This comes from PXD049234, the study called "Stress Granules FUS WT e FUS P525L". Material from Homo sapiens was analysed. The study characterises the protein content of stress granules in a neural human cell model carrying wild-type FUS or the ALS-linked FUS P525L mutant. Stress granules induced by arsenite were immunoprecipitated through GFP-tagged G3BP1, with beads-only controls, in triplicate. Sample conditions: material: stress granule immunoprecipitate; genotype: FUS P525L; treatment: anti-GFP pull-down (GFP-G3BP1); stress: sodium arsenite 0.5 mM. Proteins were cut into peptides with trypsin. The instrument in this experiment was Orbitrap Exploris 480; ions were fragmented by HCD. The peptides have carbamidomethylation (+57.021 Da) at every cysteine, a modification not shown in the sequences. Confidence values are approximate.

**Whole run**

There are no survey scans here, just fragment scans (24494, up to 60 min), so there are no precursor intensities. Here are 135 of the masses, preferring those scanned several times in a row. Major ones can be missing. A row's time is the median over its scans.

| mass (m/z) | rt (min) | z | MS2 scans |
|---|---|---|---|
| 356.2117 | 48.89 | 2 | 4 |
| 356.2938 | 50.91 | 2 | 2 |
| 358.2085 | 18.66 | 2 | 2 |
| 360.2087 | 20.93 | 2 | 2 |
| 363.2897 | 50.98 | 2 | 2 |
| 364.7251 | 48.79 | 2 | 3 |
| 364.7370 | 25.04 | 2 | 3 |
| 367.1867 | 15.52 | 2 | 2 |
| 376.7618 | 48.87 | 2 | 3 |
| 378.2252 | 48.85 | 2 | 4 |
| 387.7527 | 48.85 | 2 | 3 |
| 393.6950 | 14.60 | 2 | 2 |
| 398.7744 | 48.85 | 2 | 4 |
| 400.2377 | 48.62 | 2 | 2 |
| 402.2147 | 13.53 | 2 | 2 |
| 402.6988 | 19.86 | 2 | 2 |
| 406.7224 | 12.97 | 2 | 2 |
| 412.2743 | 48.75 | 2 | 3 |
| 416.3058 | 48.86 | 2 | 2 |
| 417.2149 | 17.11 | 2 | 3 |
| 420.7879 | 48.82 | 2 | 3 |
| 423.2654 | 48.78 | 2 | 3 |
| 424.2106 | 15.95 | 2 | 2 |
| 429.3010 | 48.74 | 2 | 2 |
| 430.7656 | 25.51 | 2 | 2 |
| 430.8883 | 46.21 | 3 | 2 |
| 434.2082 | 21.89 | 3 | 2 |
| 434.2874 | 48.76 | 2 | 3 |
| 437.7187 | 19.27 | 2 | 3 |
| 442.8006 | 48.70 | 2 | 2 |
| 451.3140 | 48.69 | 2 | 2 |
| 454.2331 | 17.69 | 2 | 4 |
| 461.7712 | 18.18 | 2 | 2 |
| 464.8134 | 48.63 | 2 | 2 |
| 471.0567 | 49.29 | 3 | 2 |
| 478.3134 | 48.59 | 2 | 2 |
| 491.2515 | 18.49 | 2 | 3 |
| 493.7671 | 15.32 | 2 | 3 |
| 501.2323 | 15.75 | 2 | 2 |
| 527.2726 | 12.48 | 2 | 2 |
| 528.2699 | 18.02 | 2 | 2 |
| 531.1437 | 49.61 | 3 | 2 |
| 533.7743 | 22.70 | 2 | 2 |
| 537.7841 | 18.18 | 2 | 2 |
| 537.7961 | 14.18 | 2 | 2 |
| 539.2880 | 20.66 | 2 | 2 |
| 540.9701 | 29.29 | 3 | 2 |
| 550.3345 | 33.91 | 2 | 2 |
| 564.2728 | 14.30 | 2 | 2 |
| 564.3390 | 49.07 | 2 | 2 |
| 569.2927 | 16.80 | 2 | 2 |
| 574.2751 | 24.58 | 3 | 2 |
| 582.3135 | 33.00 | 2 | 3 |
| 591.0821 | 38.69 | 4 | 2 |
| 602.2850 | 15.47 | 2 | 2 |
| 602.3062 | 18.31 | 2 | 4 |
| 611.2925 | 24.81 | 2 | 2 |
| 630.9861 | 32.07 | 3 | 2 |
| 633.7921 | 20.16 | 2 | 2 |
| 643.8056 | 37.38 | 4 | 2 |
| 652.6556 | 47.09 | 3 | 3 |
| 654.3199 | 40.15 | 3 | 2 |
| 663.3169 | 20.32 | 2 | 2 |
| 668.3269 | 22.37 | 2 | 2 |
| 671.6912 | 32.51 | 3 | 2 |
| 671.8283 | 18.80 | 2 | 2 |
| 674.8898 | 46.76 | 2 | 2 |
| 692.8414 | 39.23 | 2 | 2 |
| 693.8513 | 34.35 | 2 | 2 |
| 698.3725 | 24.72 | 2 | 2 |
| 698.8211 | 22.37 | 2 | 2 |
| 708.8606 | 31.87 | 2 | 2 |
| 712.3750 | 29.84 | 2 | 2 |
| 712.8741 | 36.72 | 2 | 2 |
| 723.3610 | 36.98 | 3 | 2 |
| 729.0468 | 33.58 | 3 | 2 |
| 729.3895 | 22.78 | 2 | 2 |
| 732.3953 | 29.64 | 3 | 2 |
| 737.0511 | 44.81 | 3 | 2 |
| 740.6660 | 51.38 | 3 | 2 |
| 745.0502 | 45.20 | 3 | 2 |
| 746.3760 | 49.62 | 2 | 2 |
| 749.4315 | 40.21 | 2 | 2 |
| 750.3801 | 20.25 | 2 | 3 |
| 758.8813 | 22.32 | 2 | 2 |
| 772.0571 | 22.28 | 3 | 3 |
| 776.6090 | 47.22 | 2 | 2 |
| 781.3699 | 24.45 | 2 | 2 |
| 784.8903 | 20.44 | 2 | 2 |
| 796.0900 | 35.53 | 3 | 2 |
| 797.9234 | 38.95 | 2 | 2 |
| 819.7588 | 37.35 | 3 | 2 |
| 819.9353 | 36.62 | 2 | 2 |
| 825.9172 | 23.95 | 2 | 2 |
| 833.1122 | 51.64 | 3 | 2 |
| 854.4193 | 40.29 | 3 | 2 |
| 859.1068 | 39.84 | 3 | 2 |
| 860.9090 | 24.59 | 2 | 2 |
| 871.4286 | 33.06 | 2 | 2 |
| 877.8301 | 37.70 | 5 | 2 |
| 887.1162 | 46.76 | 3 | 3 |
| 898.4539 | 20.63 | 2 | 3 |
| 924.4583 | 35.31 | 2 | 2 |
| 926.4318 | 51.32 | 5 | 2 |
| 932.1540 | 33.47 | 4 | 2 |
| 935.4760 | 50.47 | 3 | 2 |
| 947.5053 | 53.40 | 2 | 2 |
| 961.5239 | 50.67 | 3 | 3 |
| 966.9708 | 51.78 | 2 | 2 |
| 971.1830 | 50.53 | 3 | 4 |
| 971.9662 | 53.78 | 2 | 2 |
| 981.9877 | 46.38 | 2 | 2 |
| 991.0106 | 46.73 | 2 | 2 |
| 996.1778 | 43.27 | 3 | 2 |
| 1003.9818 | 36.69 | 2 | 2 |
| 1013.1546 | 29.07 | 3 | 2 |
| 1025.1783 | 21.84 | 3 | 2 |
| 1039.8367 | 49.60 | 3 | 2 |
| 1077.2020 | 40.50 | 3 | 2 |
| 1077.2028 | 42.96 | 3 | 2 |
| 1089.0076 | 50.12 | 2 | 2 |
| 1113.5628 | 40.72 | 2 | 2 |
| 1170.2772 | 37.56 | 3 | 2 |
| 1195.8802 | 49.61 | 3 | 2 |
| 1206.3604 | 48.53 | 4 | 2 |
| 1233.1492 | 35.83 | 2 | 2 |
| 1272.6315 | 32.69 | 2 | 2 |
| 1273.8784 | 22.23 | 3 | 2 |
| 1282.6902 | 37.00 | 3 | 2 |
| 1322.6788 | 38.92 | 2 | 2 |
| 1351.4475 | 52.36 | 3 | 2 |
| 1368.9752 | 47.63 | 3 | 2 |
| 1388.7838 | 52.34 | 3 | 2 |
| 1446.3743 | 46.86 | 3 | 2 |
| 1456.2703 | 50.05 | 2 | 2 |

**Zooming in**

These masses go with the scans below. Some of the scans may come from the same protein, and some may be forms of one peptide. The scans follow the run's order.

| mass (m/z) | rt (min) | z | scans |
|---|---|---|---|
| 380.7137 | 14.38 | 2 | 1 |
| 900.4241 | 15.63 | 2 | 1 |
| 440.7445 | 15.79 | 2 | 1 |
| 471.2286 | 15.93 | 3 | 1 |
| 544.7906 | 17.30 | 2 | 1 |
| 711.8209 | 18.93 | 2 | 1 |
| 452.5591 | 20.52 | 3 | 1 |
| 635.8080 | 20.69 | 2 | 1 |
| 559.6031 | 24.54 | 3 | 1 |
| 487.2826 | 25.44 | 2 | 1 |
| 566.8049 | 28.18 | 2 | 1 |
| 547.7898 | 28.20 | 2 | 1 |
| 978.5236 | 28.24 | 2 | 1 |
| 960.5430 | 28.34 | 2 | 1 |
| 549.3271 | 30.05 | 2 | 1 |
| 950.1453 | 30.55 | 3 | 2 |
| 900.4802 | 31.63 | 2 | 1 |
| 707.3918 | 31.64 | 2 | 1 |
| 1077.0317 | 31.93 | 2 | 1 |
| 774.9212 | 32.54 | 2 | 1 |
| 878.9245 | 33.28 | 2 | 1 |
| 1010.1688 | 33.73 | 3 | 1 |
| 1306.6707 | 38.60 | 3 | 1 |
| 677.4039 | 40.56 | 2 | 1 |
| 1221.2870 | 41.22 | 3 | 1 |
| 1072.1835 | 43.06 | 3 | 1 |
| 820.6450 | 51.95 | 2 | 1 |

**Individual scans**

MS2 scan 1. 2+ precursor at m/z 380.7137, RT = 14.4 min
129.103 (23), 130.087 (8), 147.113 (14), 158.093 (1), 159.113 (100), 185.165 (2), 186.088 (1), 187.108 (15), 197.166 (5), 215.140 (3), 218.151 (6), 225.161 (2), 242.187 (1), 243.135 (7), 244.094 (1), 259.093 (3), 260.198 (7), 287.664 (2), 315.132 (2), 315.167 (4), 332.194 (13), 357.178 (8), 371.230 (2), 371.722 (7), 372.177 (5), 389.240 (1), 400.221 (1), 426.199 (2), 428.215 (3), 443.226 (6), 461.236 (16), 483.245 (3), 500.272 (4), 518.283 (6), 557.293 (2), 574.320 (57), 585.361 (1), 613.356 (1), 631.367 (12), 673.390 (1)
Candidate sequences: {"SVIENAK": "favoured", "SVLENAK": "outside chance"}
These differ only by I and L, which have the same mass.
From: MICOS complex subunit MIC60 (IMMT, Q16891) (or a close relative)
Explained peaks, taking the likeliest candidate: y1-H2O = 129.103, y1-NH3 = 130.087, y1 = 147.113, internal NA-CO = 158.093, a2 = 159.113, internal NA = 186.088, b2 = 187.108, internal IE-CO = 215.140, y2 = 218.151, internal IE = 243.135, internal EN = 244.094, y5²⁺ = 287.664, internal ENA = 315.132, y3-NH3 = 315.167, y3 = 332.194, internal IEN = 357.178, internal IENA = 428.215, y4-H2O = 443.226, y4 = 461.236, y5-NH3 = 557.293, y5 = 574.320, y6 = 673.390

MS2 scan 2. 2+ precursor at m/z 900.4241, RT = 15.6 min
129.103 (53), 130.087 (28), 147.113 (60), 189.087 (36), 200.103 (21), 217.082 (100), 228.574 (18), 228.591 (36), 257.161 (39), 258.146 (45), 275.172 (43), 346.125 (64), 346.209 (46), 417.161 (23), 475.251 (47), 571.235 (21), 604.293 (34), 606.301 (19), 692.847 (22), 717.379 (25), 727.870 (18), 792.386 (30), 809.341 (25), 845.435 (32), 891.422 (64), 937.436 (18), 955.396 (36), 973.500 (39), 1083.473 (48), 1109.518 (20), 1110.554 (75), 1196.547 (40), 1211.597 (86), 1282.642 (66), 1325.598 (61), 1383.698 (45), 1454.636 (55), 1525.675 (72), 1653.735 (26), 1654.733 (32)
Candidate sequences: {"SEEATATHQQLEEAQK": "secure"}
From: Centrosomal protein of 164 kDa (CEP164, Q9UPV0)
Explained peaks: y1-H2O = 129.103, y1-NH3 = 130.087, y1 = 147.113, a2 = 189.087, internal AQ = 200.103, b2 = 217.082, y2-H2O = 257.161, y2-NH3 = 258.146, y2 = 275.172, b3 = 346.125, y3 = 346.209, b4 = 417.161, y4 = 475.251, b6-H2O = 571.235, y5 = 604.293, y10²⁺ = 606.301, y6 = 717.379, y13²⁺ = 727.870, y14²⁺ = 792.386, b8-H2O = 809.341, y7 = 845.435, parent-H2O²⁺ = 891.422, y8 = 973.500, b10 = 1083.473, y9 = 1110.554, b11 = 1196.547, y10 = 1211.597, y11 = 1282.642, b12 = 1325.598, y12 = 1383.698, b13 = 1454.636, b14 = 1525.675, b15 = 1653.735, b15 isotope = 1654.733

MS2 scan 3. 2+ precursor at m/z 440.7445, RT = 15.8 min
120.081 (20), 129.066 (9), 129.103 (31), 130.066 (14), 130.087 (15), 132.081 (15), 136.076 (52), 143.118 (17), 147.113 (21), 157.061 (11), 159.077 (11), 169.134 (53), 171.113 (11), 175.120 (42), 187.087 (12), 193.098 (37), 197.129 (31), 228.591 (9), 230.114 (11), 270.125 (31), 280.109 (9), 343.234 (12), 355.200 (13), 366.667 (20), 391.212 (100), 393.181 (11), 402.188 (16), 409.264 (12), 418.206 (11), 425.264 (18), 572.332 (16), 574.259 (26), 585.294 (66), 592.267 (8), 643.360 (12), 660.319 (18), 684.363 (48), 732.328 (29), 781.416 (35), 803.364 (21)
Candidate sequences: {"VPVCHLR": "secure"}
From: Non-receptor tyrosine-protein kinase TYK2 (TYK2, P29597)
Explained peaks: a2 = 169.134, y1 = 175.120, b2 = 197.129, y6²⁺ = 391.212, y3 = 425.264, y4 = 585.294, y5 = 684.363, y6 = 781.416

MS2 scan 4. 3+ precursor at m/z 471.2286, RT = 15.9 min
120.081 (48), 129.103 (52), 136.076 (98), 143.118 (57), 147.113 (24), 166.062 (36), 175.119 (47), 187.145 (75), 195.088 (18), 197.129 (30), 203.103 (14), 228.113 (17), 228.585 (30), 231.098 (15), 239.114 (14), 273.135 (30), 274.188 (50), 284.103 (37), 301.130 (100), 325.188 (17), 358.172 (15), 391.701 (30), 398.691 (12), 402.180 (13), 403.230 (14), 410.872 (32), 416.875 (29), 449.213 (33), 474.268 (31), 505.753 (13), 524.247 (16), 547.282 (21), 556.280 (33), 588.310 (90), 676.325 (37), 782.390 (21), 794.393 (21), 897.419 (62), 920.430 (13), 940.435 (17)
Candidate sequences: {"QLTETYEEDRK": "probable"}
From: Progesterone-induced-blocking factor 1 (PIBF1, Q8WXW3)
Explained peaks: y1-H2O = 129.103, Y immonium = 136.076, y1 = 147.113, b3-H2O = 325.188, y4 = 547.282, y5 = 676.325, y7 = 940.435

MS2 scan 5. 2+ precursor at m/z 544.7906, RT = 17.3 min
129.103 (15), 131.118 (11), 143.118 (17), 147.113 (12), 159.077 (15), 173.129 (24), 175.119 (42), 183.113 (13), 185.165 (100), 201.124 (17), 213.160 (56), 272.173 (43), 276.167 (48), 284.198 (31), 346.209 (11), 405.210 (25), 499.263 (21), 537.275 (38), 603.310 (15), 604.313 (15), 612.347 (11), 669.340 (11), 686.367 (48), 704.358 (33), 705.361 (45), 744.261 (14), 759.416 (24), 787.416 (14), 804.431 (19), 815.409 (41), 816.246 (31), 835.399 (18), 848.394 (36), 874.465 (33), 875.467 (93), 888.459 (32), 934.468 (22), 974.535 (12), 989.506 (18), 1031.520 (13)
Candidate sequences: {"VTEFLHQSK": "secure"}
From: Progesterone-induced-blocking factor 1 (PIBF1, Q8WXW3)
Explained peaks: y1-H2O = 129.103, y1 = 147.113, a2 = 173.129, b2-H2O = 183.113, b2 = 201.124, y4 = 499.263, y5 = 612.347, y6 = 759.416, y7 = 888.459, y8 = 989.506
Likely also present: RVAMIDETR (2+, m/z 545.79): y1 = 175.119, y2 = 276.167, y3 = 405.210, b6 = 686.367, b7 = 815.409, y7 = 835.399, y8 = 934.468

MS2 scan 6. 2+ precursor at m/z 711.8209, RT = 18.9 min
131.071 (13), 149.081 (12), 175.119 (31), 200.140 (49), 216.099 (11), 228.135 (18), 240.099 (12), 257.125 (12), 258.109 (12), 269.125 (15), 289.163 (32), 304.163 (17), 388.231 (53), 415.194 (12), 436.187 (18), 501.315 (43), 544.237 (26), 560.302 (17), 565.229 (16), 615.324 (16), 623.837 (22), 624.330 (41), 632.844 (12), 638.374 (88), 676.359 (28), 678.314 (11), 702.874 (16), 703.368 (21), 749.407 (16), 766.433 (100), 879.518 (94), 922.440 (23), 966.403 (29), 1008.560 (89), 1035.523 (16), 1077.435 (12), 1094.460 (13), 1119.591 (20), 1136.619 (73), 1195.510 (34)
Candidate sequences: {"NLTQCQLECEK": "secure"}
From: Progesterone-induced-blocking factor 1 (PIBF1, Q8WXW3)
Explained peaks: a2 = 200.140, b2 = 228.135, y3 = 436.187, y4 = 565.229, y5 = 678.314, y7 = 966.403, y8-NH3 = 1077.435, y8 = 1094.460, y9 = 1195.510
Likely also present: ASQQEIQHIVNR (2+, m/z 711.88): y1 = 175.119, y2 = 289.163, y3 = 388.231, b4 = 415.194, y4 = 501.315, b5 = 544.237, y5 = 638.374, y6 = 766.433, y7 = 879.518, b8 = 922.440, y8 = 1008.560, b9 = 1035.523, y9 = 1136.619

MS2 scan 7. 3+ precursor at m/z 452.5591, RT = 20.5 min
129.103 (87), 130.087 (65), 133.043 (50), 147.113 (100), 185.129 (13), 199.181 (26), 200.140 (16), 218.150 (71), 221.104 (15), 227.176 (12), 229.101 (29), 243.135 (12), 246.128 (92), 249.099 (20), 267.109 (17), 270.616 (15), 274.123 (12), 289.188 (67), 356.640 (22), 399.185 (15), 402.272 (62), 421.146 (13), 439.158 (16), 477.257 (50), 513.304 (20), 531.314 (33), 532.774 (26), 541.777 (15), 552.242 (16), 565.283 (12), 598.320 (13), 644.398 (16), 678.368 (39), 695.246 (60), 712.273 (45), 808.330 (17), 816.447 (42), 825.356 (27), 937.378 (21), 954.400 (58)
Candidate sequences: {"CIEHGDLELAAK": "secure"}
From: MICOS complex subunit MIC60 (IMMT, Q16891)
Explained peaks: y1-H2O = 129.103, y1-NH3 = 130.087, a1 = 133.043, y1 = 147.113, internal LA = 185.129, y2-H2O = 200.140, y2 = 218.150, internal IE = 243.135, a2 = 246.128, internal EH-H2O = 249.099, internal EH = 267.109, b4²⁺ = 270.616, b2 = 274.123, y3 = 289.188, b6²⁺ = 356.640, y4 = 402.272, internal EHGD = 439.158, y9²⁺ = 477.257, y5-H2O = 513.304, y5 = 531.314, y10-H2O²⁺ = 532.774, y10²⁺ = 541.777, y11²⁺ = 598.320, y6 = 644.398, b6 = 712.273, y8 = 816.447, b7 = 825.356, b8 = 954.400

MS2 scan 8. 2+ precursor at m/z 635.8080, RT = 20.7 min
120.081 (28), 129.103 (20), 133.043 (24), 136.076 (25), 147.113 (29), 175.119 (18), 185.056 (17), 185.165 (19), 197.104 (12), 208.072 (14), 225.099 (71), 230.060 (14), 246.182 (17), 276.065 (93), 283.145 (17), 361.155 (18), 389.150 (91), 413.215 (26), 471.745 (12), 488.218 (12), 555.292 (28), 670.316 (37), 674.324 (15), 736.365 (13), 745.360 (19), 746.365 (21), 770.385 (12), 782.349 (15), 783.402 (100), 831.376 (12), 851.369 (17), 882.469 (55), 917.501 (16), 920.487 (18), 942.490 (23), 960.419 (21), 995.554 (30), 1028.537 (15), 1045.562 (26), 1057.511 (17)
Candidate sequences: {"CDLVLDAAHEK": "secure"}
From: Ataxin-2 (ATXN2, Q99700)
Explained peaks: y1-H2O = 129.103, a1 = 133.043, y1 = 147.113, b2 = 276.065, a3 = 361.155, b3 = 389.150, y3 = 413.215, b4 = 488.218, y5 = 555.292, y6 = 670.316, y7 = 783.402, y8 = 882.469, y9 = 995.554

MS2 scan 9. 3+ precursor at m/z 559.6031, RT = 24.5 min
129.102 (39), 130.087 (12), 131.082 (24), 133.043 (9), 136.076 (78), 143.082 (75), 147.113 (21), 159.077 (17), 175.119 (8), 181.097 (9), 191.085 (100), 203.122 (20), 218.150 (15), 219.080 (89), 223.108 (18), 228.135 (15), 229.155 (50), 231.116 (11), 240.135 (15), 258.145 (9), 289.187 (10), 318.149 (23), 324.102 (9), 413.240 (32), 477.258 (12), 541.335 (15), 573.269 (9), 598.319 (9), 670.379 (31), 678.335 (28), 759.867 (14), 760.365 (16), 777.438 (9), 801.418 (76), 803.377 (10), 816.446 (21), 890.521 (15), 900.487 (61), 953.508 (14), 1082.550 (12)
Compared with scan 7, this peptide measures about 321.13 Da heavier. The peaks in common include that scan's y1, y2, y3, y8, y9²⁺ and y11²⁺.
Candidate sequences: {"ASYCIEHGDLELAAK": "secure"}
From: MICOS complex subunit MIC60 (IMMT, Q16891)
Explained peaks: y1-H2O = 129.102, y1-NH3 = 130.087, a2 = 131.082, C(cam) immonium = 133.043, Y immonium = 136.076, y1 = 147.113, b2 = 159.077, y2 = 218.150, y3 = 289.187, y9²⁺ = 477.258, y11²⁺ = 598.319, y12²⁺ = 678.335, y13²⁺ = 759.867, y13²⁺ isotope = 760.365, y14²⁺ = 803.377, y8 = 816.446, y9 = 953.508, y10 = 1082.550

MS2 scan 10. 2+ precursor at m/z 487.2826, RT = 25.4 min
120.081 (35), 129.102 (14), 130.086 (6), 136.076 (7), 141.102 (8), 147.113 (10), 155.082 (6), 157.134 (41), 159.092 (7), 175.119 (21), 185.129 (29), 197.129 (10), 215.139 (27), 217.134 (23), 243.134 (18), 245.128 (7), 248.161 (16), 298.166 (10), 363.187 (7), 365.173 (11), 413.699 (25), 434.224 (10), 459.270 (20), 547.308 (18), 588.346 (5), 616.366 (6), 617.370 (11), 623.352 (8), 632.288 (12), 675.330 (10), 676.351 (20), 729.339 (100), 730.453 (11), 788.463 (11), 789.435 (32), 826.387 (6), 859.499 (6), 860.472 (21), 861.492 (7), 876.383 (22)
Candidate sequences: {"LALELADTK": "secure"}
From: Progesterone-induced-blocking factor 1 (PIBF1, Q8WXW3)
Explained peaks: y1-H2O = 129.102, y1-NH3 = 130.086, y1 = 147.113, a2 = 157.134, b2 = 185.129, y2 = 248.161, y3 = 363.187, y4 = 434.224, y5 = 547.308, y6 = 676.351, y7 = 789.435, y8 = 860.472

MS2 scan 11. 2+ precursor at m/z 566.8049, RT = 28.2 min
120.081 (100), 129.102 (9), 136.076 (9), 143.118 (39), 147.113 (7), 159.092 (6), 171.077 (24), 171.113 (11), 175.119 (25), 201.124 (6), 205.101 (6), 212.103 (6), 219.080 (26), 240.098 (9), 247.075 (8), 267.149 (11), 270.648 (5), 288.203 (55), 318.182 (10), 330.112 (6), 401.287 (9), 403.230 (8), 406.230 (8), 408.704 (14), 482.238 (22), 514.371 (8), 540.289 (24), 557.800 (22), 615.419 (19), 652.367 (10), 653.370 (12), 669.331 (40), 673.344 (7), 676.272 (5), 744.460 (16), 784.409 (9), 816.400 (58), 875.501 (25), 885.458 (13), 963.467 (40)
Candidate sequences: {"QEMETILLR": "secure"}
From: Progesterone-induced-blocking factor 1 (PIBF1, Q8WXW3)
Explained peaks: y1 = 175.119, b2-H2O = 240.098, y2 = 288.203, y3 = 401.287, y4 = 514.371, parent-H2O²⁺ = 557.800, y5 = 615.419, y6 = 744.460, y7 = 875.501

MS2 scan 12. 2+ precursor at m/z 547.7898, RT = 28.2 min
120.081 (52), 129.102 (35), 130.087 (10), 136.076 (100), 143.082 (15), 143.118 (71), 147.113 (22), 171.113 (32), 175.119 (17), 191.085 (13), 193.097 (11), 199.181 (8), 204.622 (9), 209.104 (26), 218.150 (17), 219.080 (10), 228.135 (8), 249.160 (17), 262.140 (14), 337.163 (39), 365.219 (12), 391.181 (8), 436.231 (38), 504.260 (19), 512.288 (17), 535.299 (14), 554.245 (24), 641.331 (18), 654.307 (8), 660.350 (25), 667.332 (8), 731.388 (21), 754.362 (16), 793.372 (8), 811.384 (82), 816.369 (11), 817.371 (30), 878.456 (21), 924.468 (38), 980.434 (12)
Candidate sequences: {"GLLGSIYEDK": "secure"}
From: Centrosomal protein of 164 kDa (CEP164, Q9UPV0)
Explained peaks: y1-H2O = 129.102, y1-NH3 = 130.087, Y immonium = 136.076, a2 = 143.118, y1 = 147.113, b2 = 171.113, y2 = 262.140, y3 = 391.181, y4 = 554.245, y5 = 667.332, y6 = 754.362, y7-H2O = 793.372, y7 = 811.384, y8 = 924.468

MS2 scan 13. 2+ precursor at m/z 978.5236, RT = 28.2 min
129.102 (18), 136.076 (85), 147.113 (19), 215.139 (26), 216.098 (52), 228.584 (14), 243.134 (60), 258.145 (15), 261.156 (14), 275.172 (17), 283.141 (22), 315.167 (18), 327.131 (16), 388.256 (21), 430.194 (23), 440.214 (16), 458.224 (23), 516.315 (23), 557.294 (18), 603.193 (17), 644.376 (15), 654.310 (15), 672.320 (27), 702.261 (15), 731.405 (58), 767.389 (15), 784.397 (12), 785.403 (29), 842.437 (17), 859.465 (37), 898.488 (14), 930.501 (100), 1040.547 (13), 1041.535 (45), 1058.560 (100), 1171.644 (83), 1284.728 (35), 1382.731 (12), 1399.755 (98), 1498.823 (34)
Candidate sequences: {"LESQVDLLQAQSQQLQK": "secure"}
From: Centrosomal protein of 164 kDa (CEP164, Q9UPV0)
Explained peaks: y1-H2O = 129.102, y1 = 147.113, a2 = 215.139, internal SQ = 216.098, b2 = 243.134, y2-NH3 = 258.145, y2 = 275.172, internal SQV = 315.167, y3 = 388.256, internal SQVD = 430.194, b4-H2O = 440.214, b4 = 458.224, y4 = 516.315, b5 = 557.294, y5 = 644.376, b6-H2O = 654.310, b6 = 672.320, y6 = 731.405, b7-H2O = 767.389, b7 = 785.403, y7-NH3 = 842.437, y7 = 859.465, b8 = 898.488, y8 = 930.501, y9-H2O = 1040.547, y9-NH3 = 1041.535, y9 = 1058.560, y10 = 1171.644, y11 = 1284.728, y12-NH3 = 1382.731, y12 = 1399.755, y13 = 1498.823

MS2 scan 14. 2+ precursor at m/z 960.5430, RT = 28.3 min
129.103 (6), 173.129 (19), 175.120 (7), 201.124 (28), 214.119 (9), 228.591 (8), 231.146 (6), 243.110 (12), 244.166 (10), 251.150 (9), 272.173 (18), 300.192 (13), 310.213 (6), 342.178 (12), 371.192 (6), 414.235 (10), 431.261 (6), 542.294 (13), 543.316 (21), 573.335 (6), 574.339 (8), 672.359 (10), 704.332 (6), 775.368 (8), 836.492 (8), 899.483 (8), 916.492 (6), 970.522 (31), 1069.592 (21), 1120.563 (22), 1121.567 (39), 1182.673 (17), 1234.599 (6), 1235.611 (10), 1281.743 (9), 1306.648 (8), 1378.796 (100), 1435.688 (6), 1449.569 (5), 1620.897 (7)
Candidate sequences: {"TVVNQPVLVAQVEPTTPK": "secure"}
From: Protein NYNRIN (NYNRIN, Q9P2P1)
Explained peaks: y1-H2O = 129.103, a2 = 173.129, b2 = 201.124, internal VN = 214.119, internal NQ = 243.110, y2 = 244.166, b3 = 300.192, internal PVL = 310.213, internal VNQ = 342.178, b4 = 414.235, b5 = 542.294, y5 = 543.316, y6 = 672.359, y8 = 899.483, y9 = 970.522, y10 = 1069.592, y11 = 1182.673, y12 = 1281.743, y13 = 1378.796, y15 = 1620.897

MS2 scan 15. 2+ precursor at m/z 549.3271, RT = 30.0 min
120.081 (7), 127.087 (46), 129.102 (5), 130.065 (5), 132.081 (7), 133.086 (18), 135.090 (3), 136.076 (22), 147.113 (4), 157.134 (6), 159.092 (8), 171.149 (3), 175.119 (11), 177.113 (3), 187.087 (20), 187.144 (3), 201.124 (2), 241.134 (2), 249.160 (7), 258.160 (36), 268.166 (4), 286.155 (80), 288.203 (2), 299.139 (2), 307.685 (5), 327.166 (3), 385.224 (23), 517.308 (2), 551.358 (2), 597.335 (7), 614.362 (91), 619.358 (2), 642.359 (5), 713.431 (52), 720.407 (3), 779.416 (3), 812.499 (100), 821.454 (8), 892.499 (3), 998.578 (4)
Candidate sequences: {"VWVVPTQLR": "secure"}
From: Protein NYNRIN (NYNRIN, Q9P2P1)
Explained peaks: W immonium = 159.092, y1 = 175.119, a2 = 258.160, b2 = 286.155, y2 = 288.203, y5²⁺ = 307.685, internal PTQ = 327.166, b3 = 385.224, y4 = 517.308, y5-NH3 = 597.335, y5 = 614.362, y6 = 713.431, y7 = 812.499, y8 = 998.578

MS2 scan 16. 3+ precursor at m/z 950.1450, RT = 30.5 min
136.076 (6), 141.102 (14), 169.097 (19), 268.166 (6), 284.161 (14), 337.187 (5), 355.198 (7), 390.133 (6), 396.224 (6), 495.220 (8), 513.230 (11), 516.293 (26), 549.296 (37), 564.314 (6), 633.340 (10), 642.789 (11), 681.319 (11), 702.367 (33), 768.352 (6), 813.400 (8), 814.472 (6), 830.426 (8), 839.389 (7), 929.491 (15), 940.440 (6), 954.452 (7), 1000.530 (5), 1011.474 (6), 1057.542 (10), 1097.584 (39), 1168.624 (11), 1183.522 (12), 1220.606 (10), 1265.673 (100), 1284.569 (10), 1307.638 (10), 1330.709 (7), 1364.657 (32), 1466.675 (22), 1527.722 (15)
Candidate sequences: {"[-17.0265]-QKGDTPASATAGDTLSVPAPAVQPEESLK": "secure"}
From: a variant or close relative of MICOS complex subunit MIC60 (IMMT, Q16891)
Explained peaks: internal PA-CO = 141.102, internal PA = 169.097, internal VPA = 268.166, internal SVP = 284.161, internal PAPA = 337.187, internal SVPA = 355.198, internal PAVQ = 396.224, b5-H2O = 495.220, b5 = 513.230, y10²⁺ = 549.296, internal PAPAVQ = 564.314, y12²⁺ = 633.340, b14²⁺ = 642.789, b7 = 681.319, y6 = 702.367, b8 = 768.352, y7-NH3 = 813.400, y7 = 830.426, b9 = 839.389, y8 = 929.491, b10 = 940.440, y9 = 1000.530, b11 = 1011.474, y10 = 1097.584, y11 = 1168.624, b13 = 1183.522, y12 = 1265.673, b14 = 1284.569, b16-H2O = 1466.675

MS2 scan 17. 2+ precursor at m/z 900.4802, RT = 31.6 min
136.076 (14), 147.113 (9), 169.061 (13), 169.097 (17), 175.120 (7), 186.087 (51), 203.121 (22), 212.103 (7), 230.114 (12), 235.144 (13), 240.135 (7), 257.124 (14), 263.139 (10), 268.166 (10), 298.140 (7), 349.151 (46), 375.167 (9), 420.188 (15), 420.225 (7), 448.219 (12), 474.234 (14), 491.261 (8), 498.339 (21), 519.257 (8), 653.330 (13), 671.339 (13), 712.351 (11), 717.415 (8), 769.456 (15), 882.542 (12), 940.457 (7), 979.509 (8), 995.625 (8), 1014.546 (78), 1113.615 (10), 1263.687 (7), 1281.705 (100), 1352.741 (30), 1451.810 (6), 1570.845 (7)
Candidate sequences: {"GQYVAPAVPAESLVDGVK": "probable"}
From: M-phase phosphoprotein 9 (MPHOSPH9, Q99550)
Explained peaks: Y immonium = 136.076, y1 = 147.113, b2-NH3 = 169.061, internal AP = 169.097, b2 = 186.087, internal YV-CO = 235.144, internal APA = 240.135, internal YV = 263.139, internal VAP = 268.166, internal PAE = 298.140, b3 = 349.151, a4 = 420.225, b4 = 448.219, a5 = 491.261, b5 = 519.257, y7 = 717.415, y10 = 1014.546, y11 = 1113.615, y13-H2O = 1263.687, y13 = 1281.705, y14 = 1352.741, y15 = 1451.810

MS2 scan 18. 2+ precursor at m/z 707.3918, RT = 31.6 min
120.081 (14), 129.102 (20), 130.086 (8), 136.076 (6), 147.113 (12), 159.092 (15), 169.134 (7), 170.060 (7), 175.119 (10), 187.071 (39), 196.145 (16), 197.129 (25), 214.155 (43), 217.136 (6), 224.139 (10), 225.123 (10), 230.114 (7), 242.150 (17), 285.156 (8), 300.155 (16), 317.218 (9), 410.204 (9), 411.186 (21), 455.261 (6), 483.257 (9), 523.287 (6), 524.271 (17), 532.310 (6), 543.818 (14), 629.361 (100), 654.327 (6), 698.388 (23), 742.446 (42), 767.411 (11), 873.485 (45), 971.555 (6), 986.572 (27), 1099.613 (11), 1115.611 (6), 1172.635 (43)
Candidate sequences: {"QLGELMLPSQGLK": "secure"}
From: Centrosomal protein of 164 kDa (CEP164, Q9UPV0)
Explained peaks: y1-H2O = 129.102, y1-NH3 = 130.086, y1 = 147.113, internal GE = 187.071, a2 = 214.155, b2-H2O = 224.139, b2-NH3 = 225.123, b2 = 242.150, internal LGE = 300.155, y3 = 317.218, b4-H2O = 410.204, b4-NH3 = 411.186, internal PSQGL = 483.257, b5-H2O = 523.287, b5-NH3 = 524.271, y5 = 532.310, y6 = 629.361, b6-H2O = 654.327, parent-H2O²⁺ = 698.388, y7 = 742.446, b7-H2O = 767.411, y8 = 873.485, y9 = 986.572, y10 = 1115.611, y11 = 1172.635

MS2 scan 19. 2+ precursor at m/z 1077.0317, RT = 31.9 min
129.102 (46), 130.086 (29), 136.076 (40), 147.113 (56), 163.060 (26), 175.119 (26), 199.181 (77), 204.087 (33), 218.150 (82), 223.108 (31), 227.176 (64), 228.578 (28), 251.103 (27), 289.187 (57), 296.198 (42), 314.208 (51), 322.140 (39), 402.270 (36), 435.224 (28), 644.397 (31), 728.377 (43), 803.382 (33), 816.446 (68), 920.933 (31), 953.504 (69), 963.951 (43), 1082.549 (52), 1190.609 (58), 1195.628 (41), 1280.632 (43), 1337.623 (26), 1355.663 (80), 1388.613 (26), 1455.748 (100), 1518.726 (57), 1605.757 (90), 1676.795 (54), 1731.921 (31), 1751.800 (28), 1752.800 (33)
Relative to scan 9, this peptide measures about 476.26 Da heavier. The peaks in common include that scan's y1, y2, y3, y8, y9, y10 and y14²⁺.
Candidate sequences: {"LLSYASYCIEHGDLELAAK": "secure"}
From: MICOS complex subunit MIC60 (IMMT, Q16891)
Explained peaks: y1-H2O = 129.102, y1-NH3 = 130.086, Y immonium = 136.076, y1 = 147.113, a2 = 199.181, y2 = 218.150, internal SY-CO = 223.108, b2 = 227.176, internal SY = 251.103, y3 = 289.187, b3-H2O = 296.198, b3 = 314.208, internal SYA = 322.140, y4 = 402.270, internal LSYA = 435.224, y6 = 644.397, y14²⁺ = 803.382, y8 = 816.446, y9 = 953.504, y17²⁺ = 963.951, y10 = 1082.549, y11 = 1195.628, b11 = 1337.623, y12 = 1355.663, y13 = 1518.726, y14 = 1605.757, y15 = 1676.795, b15 = 1751.800, b15 isotope = 1752.800

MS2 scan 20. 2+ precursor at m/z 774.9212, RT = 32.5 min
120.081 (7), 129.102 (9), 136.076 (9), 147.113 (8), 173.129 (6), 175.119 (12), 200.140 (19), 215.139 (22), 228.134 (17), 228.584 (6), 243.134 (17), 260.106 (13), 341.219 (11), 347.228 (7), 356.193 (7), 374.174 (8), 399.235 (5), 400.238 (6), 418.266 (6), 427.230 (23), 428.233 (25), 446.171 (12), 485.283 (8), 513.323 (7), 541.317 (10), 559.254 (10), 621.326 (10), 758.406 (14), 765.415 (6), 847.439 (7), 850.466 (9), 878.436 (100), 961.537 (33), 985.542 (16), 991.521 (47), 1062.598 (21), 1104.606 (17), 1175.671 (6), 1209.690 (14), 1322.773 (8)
Candidate sequences: {"EIMLTPVTVAYSPK": "probable"}
From: M-phase phosphoprotein 9 (MPHOSPH9, Q99550)
Explained peaks: y1-H2O = 129.102, Y immonium = 136.076, y1 = 147.113, a2 = 215.139, b2 = 243.134, b3 = 374.174, y7 = 765.415, y9 = 961.537, y11 = 1175.671

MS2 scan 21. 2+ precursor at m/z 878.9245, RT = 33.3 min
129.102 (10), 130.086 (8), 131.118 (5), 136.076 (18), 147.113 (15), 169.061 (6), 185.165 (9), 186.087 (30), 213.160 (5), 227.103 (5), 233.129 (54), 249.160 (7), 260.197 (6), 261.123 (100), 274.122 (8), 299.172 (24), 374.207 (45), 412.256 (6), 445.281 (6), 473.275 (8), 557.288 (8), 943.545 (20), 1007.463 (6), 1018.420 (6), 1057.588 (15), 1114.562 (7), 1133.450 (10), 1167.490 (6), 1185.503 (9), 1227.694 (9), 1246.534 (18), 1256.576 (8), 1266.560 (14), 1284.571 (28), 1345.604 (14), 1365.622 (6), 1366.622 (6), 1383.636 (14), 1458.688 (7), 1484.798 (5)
Candidate sequences: {"GQLLVLDCWDHCIK": "probable"}
From: E3 ubiquitin-protein ligase TRIM32 (TRIM32, Q13049)
Explained peaks: y1-H2O = 129.102, y1-NH3 = 130.086, y1 = 147.113, b2-NH3 = 169.061, b2 = 186.087, y2 = 260.197, b3 = 299.172, b4 = 412.256, y4 = 557.288, y7 = 1018.420, y8 = 1133.450, y9 = 1246.534, y10 = 1345.604, y11 = 1458.688

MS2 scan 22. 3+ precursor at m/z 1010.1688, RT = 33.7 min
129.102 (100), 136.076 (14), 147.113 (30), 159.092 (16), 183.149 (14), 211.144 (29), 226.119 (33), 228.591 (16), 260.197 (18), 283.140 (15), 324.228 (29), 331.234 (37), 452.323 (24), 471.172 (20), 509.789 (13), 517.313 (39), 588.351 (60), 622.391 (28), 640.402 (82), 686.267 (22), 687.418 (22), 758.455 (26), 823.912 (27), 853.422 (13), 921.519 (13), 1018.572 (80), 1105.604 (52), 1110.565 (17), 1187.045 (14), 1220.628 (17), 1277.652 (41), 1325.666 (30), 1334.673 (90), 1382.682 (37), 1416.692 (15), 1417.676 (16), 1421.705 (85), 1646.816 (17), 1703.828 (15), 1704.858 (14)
Candidate sequences: {"TSKPLLPDEESQGPQSGGDSPYAVAWALK": "secure"}
From: Protein NYNRIN (NYNRIN, Q9P2P1)
Explained peaks: y1-H2O = 129.102, Y immonium = 136.076, y1 = 147.113, b3²⁺ = 159.092, internal PL-CO = 183.149, internal PL = 211.144, internal PQ = 226.119, y2 = 260.197, internal QGP = 283.140, internal PLL = 324.228, y3 = 331.234, internal KPLL = 452.323, internal PDEE = 471.172, y9²⁺ = 509.789, y4 = 517.313, y5 = 588.351, b6-H2O = 622.391, b6 = 640.402, internal PDEESQ = 686.267, y6 = 687.418, y7 = 758.455, y16²⁺ = 823.912, y8 = 921.519, y9 = 1018.572, y10 = 1105.604, b10 = 1110.565, y11 = 1220.628, y12 = 1277.652, b12 = 1325.666, y13 = 1334.673, b13 = 1382.682, y14 = 1421.705, y16 = 1646.816, y17 = 1703.828

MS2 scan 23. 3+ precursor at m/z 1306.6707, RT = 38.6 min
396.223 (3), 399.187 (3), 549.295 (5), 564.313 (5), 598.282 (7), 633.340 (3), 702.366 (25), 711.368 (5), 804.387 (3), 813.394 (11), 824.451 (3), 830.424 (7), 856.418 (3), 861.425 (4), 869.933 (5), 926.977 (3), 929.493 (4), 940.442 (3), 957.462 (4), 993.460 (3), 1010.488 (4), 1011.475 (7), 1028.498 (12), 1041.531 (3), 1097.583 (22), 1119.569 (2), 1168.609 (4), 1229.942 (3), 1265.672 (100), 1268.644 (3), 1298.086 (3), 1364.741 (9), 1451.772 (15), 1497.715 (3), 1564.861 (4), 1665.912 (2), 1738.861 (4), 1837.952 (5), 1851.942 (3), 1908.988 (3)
Candidate sequences: {"QKGDTPASATAPTEAAQIISAAGDTLSVPAPAVQPEESLK": "probable"}
From: MICOS complex subunit MIC60 (IMMT, Q16891)
Explained peaks: internal PAVQ = 396.223, internal APTE = 399.187, y10²⁺ = 549.295, internal PAPAVQ = 564.313, internal PTEAAQ = 598.282, y12²⁺ = 633.340, y6 = 702.366, b17-H2O²⁺ = 804.387, b17²⁺ = 813.394, y16-H2O²⁺ = 824.451, y7 = 830.424, b9 = 856.418, b18-NH3²⁺ = 861.425, b18²⁺ = 869.933, y8 = 929.493, b10-NH3 = 940.442, b10 = 957.462, b11-H2O = 1010.488, b11-NH3 = 1011.475, b11 = 1028.498, y10 = 1097.583, y11 = 1168.609, y12 = 1265.672, y13 = 1364.741, y14 = 1451.772, b16 = 1497.715, y15 = 1564.861, y16 = 1665.912, b18 = 1738.861, y18 = 1837.952, b19 = 1851.942, y19 = 1908.988

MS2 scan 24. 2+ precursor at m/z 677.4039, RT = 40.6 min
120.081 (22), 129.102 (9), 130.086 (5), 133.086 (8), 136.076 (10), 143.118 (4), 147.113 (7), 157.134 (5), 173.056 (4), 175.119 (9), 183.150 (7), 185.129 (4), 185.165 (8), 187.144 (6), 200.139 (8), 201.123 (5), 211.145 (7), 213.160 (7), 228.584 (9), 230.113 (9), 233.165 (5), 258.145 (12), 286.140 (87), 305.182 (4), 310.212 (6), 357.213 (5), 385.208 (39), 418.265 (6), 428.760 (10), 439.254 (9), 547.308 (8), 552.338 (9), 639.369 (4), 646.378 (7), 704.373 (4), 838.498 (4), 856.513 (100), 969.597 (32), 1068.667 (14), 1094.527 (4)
Candidate sequences: {"DGLVIPLVELSAK": "secure"}
From: Zinc finger SWIM domain-containing protein 8 (ZSWIM8, A7E2V4)
Explained peaks: y1-H2O = 129.102, y1-NH3 = 130.086, y1 = 147.113, b2 = 173.056, internal IP-CO = 183.150, internal LV-CO = 185.165, y2-H2O = 200.139, y2-NH3 = 201.123, internal IP = 211.145, internal LV = 213.160, a3 = 258.145, b3 = 286.140, y3 = 305.182, internal VIP = 310.212, a4 = 357.213, b4 = 385.208, y4 = 418.265, y8²⁺ = 428.760, internal PLVE = 439.254, y5 = 547.308, internal PLVEL = 552.338, internal PLVELS = 639.369, y6 = 646.378, y8-H2O = 838.498, y8 = 856.513, y9 = 969.597, y10 = 1068.667

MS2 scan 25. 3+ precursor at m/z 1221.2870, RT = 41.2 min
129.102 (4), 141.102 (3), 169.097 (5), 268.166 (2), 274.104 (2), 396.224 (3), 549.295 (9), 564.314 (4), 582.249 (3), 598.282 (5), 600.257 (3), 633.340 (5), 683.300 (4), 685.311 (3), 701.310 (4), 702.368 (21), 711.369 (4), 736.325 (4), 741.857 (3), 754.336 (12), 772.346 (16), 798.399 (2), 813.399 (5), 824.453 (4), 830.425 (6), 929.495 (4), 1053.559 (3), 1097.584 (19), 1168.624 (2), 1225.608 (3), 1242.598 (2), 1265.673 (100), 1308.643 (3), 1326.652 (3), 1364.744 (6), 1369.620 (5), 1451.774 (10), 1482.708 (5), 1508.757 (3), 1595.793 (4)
Relative to scan 23, this peptide measures about 256.15 Da lighter. Shared peaks include that scan's y8, y10, y10²⁺, y11, y12, y12²⁺, y13 and y14. Moved by the same mass: scan 23's b9 to 600.257 (b7 here), b10 to 701.310 (b8 here), b11 to 772.346 (b9 here), b18 to 1482.708 (b16 here), b19 to 1595.793 (b17 here).
Candidate sequences: {"GDTPASATAPTEAAQIISAAGDTLSVPAPAVQPEESLK": "probable"}
From: MICOS complex subunit MIC60 (IMMT, Q16891)
Explained peaks: y1-H2O = 129.102, internal PA-CO = 141.102, internal PA = 169.097, internal VPA = 268.166, b3 = 274.104, internal PAVQ = 396.224, y10²⁺ = 549.295, internal PAPAVQ = 564.314, b7-H2O = 582.249, internal PTEAAQ = 598.282, b7 = 600.257, y12²⁺ = 633.340, b8-H2O = 683.300, b8 = 701.310, y6 = 702.368, b9-H2O = 754.336, b9 = 772.346, y7-NH3 = 813.399, y16-H2O²⁺ = 824.453, y7 = 830.425, y8 = 929.495, y10 = 1097.584, y11 = 1168.624, y12 = 1265.673, y13 = 1364.744, b15 = 1369.620, y14 = 1451.774, b16 = 1482.708, b17 = 1595.793

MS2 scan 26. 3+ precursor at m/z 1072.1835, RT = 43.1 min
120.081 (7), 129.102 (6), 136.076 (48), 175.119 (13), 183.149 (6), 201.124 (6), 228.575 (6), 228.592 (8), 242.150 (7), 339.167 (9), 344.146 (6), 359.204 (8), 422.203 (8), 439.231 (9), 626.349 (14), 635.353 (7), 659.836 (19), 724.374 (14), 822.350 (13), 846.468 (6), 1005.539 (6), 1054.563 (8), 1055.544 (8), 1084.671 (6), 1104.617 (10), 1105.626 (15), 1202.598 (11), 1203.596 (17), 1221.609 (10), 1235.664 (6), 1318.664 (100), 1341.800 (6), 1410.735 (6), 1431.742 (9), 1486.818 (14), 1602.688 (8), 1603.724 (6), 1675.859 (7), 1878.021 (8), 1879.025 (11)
Candidate sequences: {"IGDQLVLEEDYDETYIPSEQEILEFAR": "probable"}
From: Centrosomal protein of 164 kDa (CEP164, Q9UPV0)
Explained peaks: F immonium = 120.081, Y immonium = 136.076, y1 = 175.119, internal QL = 242.150, b6 = 626.349, y5 = 635.353, y11²⁺ = 659.836, y8 = 1005.539, y10-H2O = 1203.596, y10 = 1221.609, y11 = 1318.664, y12 = 1431.742

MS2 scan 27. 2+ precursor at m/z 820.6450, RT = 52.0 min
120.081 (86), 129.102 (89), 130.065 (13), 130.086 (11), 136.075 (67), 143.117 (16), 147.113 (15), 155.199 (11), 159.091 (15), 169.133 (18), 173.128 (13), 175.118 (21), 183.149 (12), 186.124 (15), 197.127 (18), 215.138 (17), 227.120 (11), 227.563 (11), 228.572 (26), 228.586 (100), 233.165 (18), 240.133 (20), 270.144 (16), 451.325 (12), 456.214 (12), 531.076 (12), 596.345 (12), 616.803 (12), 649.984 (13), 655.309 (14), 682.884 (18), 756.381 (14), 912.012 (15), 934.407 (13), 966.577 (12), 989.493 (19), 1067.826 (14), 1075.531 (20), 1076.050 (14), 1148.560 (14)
Candidate sequences: no reliable match

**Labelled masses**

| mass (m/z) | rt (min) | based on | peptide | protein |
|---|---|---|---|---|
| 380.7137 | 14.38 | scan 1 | SVIENAK (I or L uncertain) | IMMT (or a close relative) |
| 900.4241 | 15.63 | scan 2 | SEEATATHQQLEEAQK | CEP164 |
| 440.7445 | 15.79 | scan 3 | VPVCHLR | TYK2 |
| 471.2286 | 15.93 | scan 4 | QLTETYEEDRK | PIBF1 |
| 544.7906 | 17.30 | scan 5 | VTEFLHQSK | PIBF1 |
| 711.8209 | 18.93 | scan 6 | NLTQCQLECEK | PIBF1 |
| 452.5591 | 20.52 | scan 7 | CIEHGDLELAAK | IMMT |
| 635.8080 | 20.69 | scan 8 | CDLVLDAAHEK | ATXN2 |
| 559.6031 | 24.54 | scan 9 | ASYCIEHGDLELAAK | IMMT |
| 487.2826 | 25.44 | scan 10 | LALELADTK | PIBF1 |
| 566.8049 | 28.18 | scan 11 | QEMETILLR | PIBF1 |
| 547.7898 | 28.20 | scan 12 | GLLGSIYEDK | CEP164 |
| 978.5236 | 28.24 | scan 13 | LESQVDLLQAQSQQLQK | CEP164 |
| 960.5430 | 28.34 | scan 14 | TVVNQPVLVAQVEPTTPK | NYNRIN |
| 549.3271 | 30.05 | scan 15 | VWVVPTQLR | NYNRIN |
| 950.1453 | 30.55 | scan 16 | [-17.0265]-QKGDTPASATAGDTLSVPAPAVQPEESLK | a variant or close relative of IMMT |
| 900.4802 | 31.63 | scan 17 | GQYVAPAVPAESLVDGVK | MPHOSPH9 |
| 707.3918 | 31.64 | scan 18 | QLGELMLPSQGLK | CEP164 |
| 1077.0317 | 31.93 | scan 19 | LLSYASYCIEHGDLELAAK | IMMT |
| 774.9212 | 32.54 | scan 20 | EIMLTPVTVAYSPK | MPHOSPH9 |
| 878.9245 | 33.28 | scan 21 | GQLLVLDCWDHCIK | TRIM32 |
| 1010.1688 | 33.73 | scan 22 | TSKPLLPDEESQGPQSGGDSPYAVAWALK | NYNRIN |
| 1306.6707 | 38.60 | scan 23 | QKGDTPASATAPTEAAQIISAAGDTLSVPAPAVQPEESLK | IMMT |
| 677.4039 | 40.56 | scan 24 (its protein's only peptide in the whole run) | DGLVIPLVELSAK | ZSWIM8 (rests on one peptide) |
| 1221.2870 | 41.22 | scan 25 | GDTPASATAPTEAAQIISAAGDTLSVPAPAVQPEESLK | IMMT |
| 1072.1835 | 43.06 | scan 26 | IGDQLVLEEDYDETYIPSEQEILEFAR | CEP164 |
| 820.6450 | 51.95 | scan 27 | unlabelled | - |

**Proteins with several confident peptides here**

- Scans 1, 7, 9, 16, 19, 23 and 25: 7 peptides of MICOS complex subunit MIC60 (IMMT, Q16891) or of its close relatives.
- Scans 2, 12, 13, 18 and 26: 5 peptides of Centrosomal protein of 164 kDa (CEP164, Q9UPV0). These scans cover residues 8-34, 178-190, 197-206, 970-985 and 1011-1027 of its 1460 residues.
- Scans 4, 5, 6, 10 and 11: 5 peptides of Progesterone-induced-blocking factor 1 (PIBF1, Q8WXW3). These scans cover residues 126-134, 221-231, 243-251, 453-461 and 480-490 of its 757 residues.
- Scans 14, 15 and 22: 3 peptides of Protein NYNRIN (NYNRIN, Q9P2P1). These scans cover residues 606-623, 1189-1217 and 1533-1541 of its 1898 residues.
- Scans 17 and 20: 2 peptides of M-phase phosphoprotein 9 (MPHOSPH9, Q99550). These scans cover residues 227-244 and 973-986 of its 1183 residues.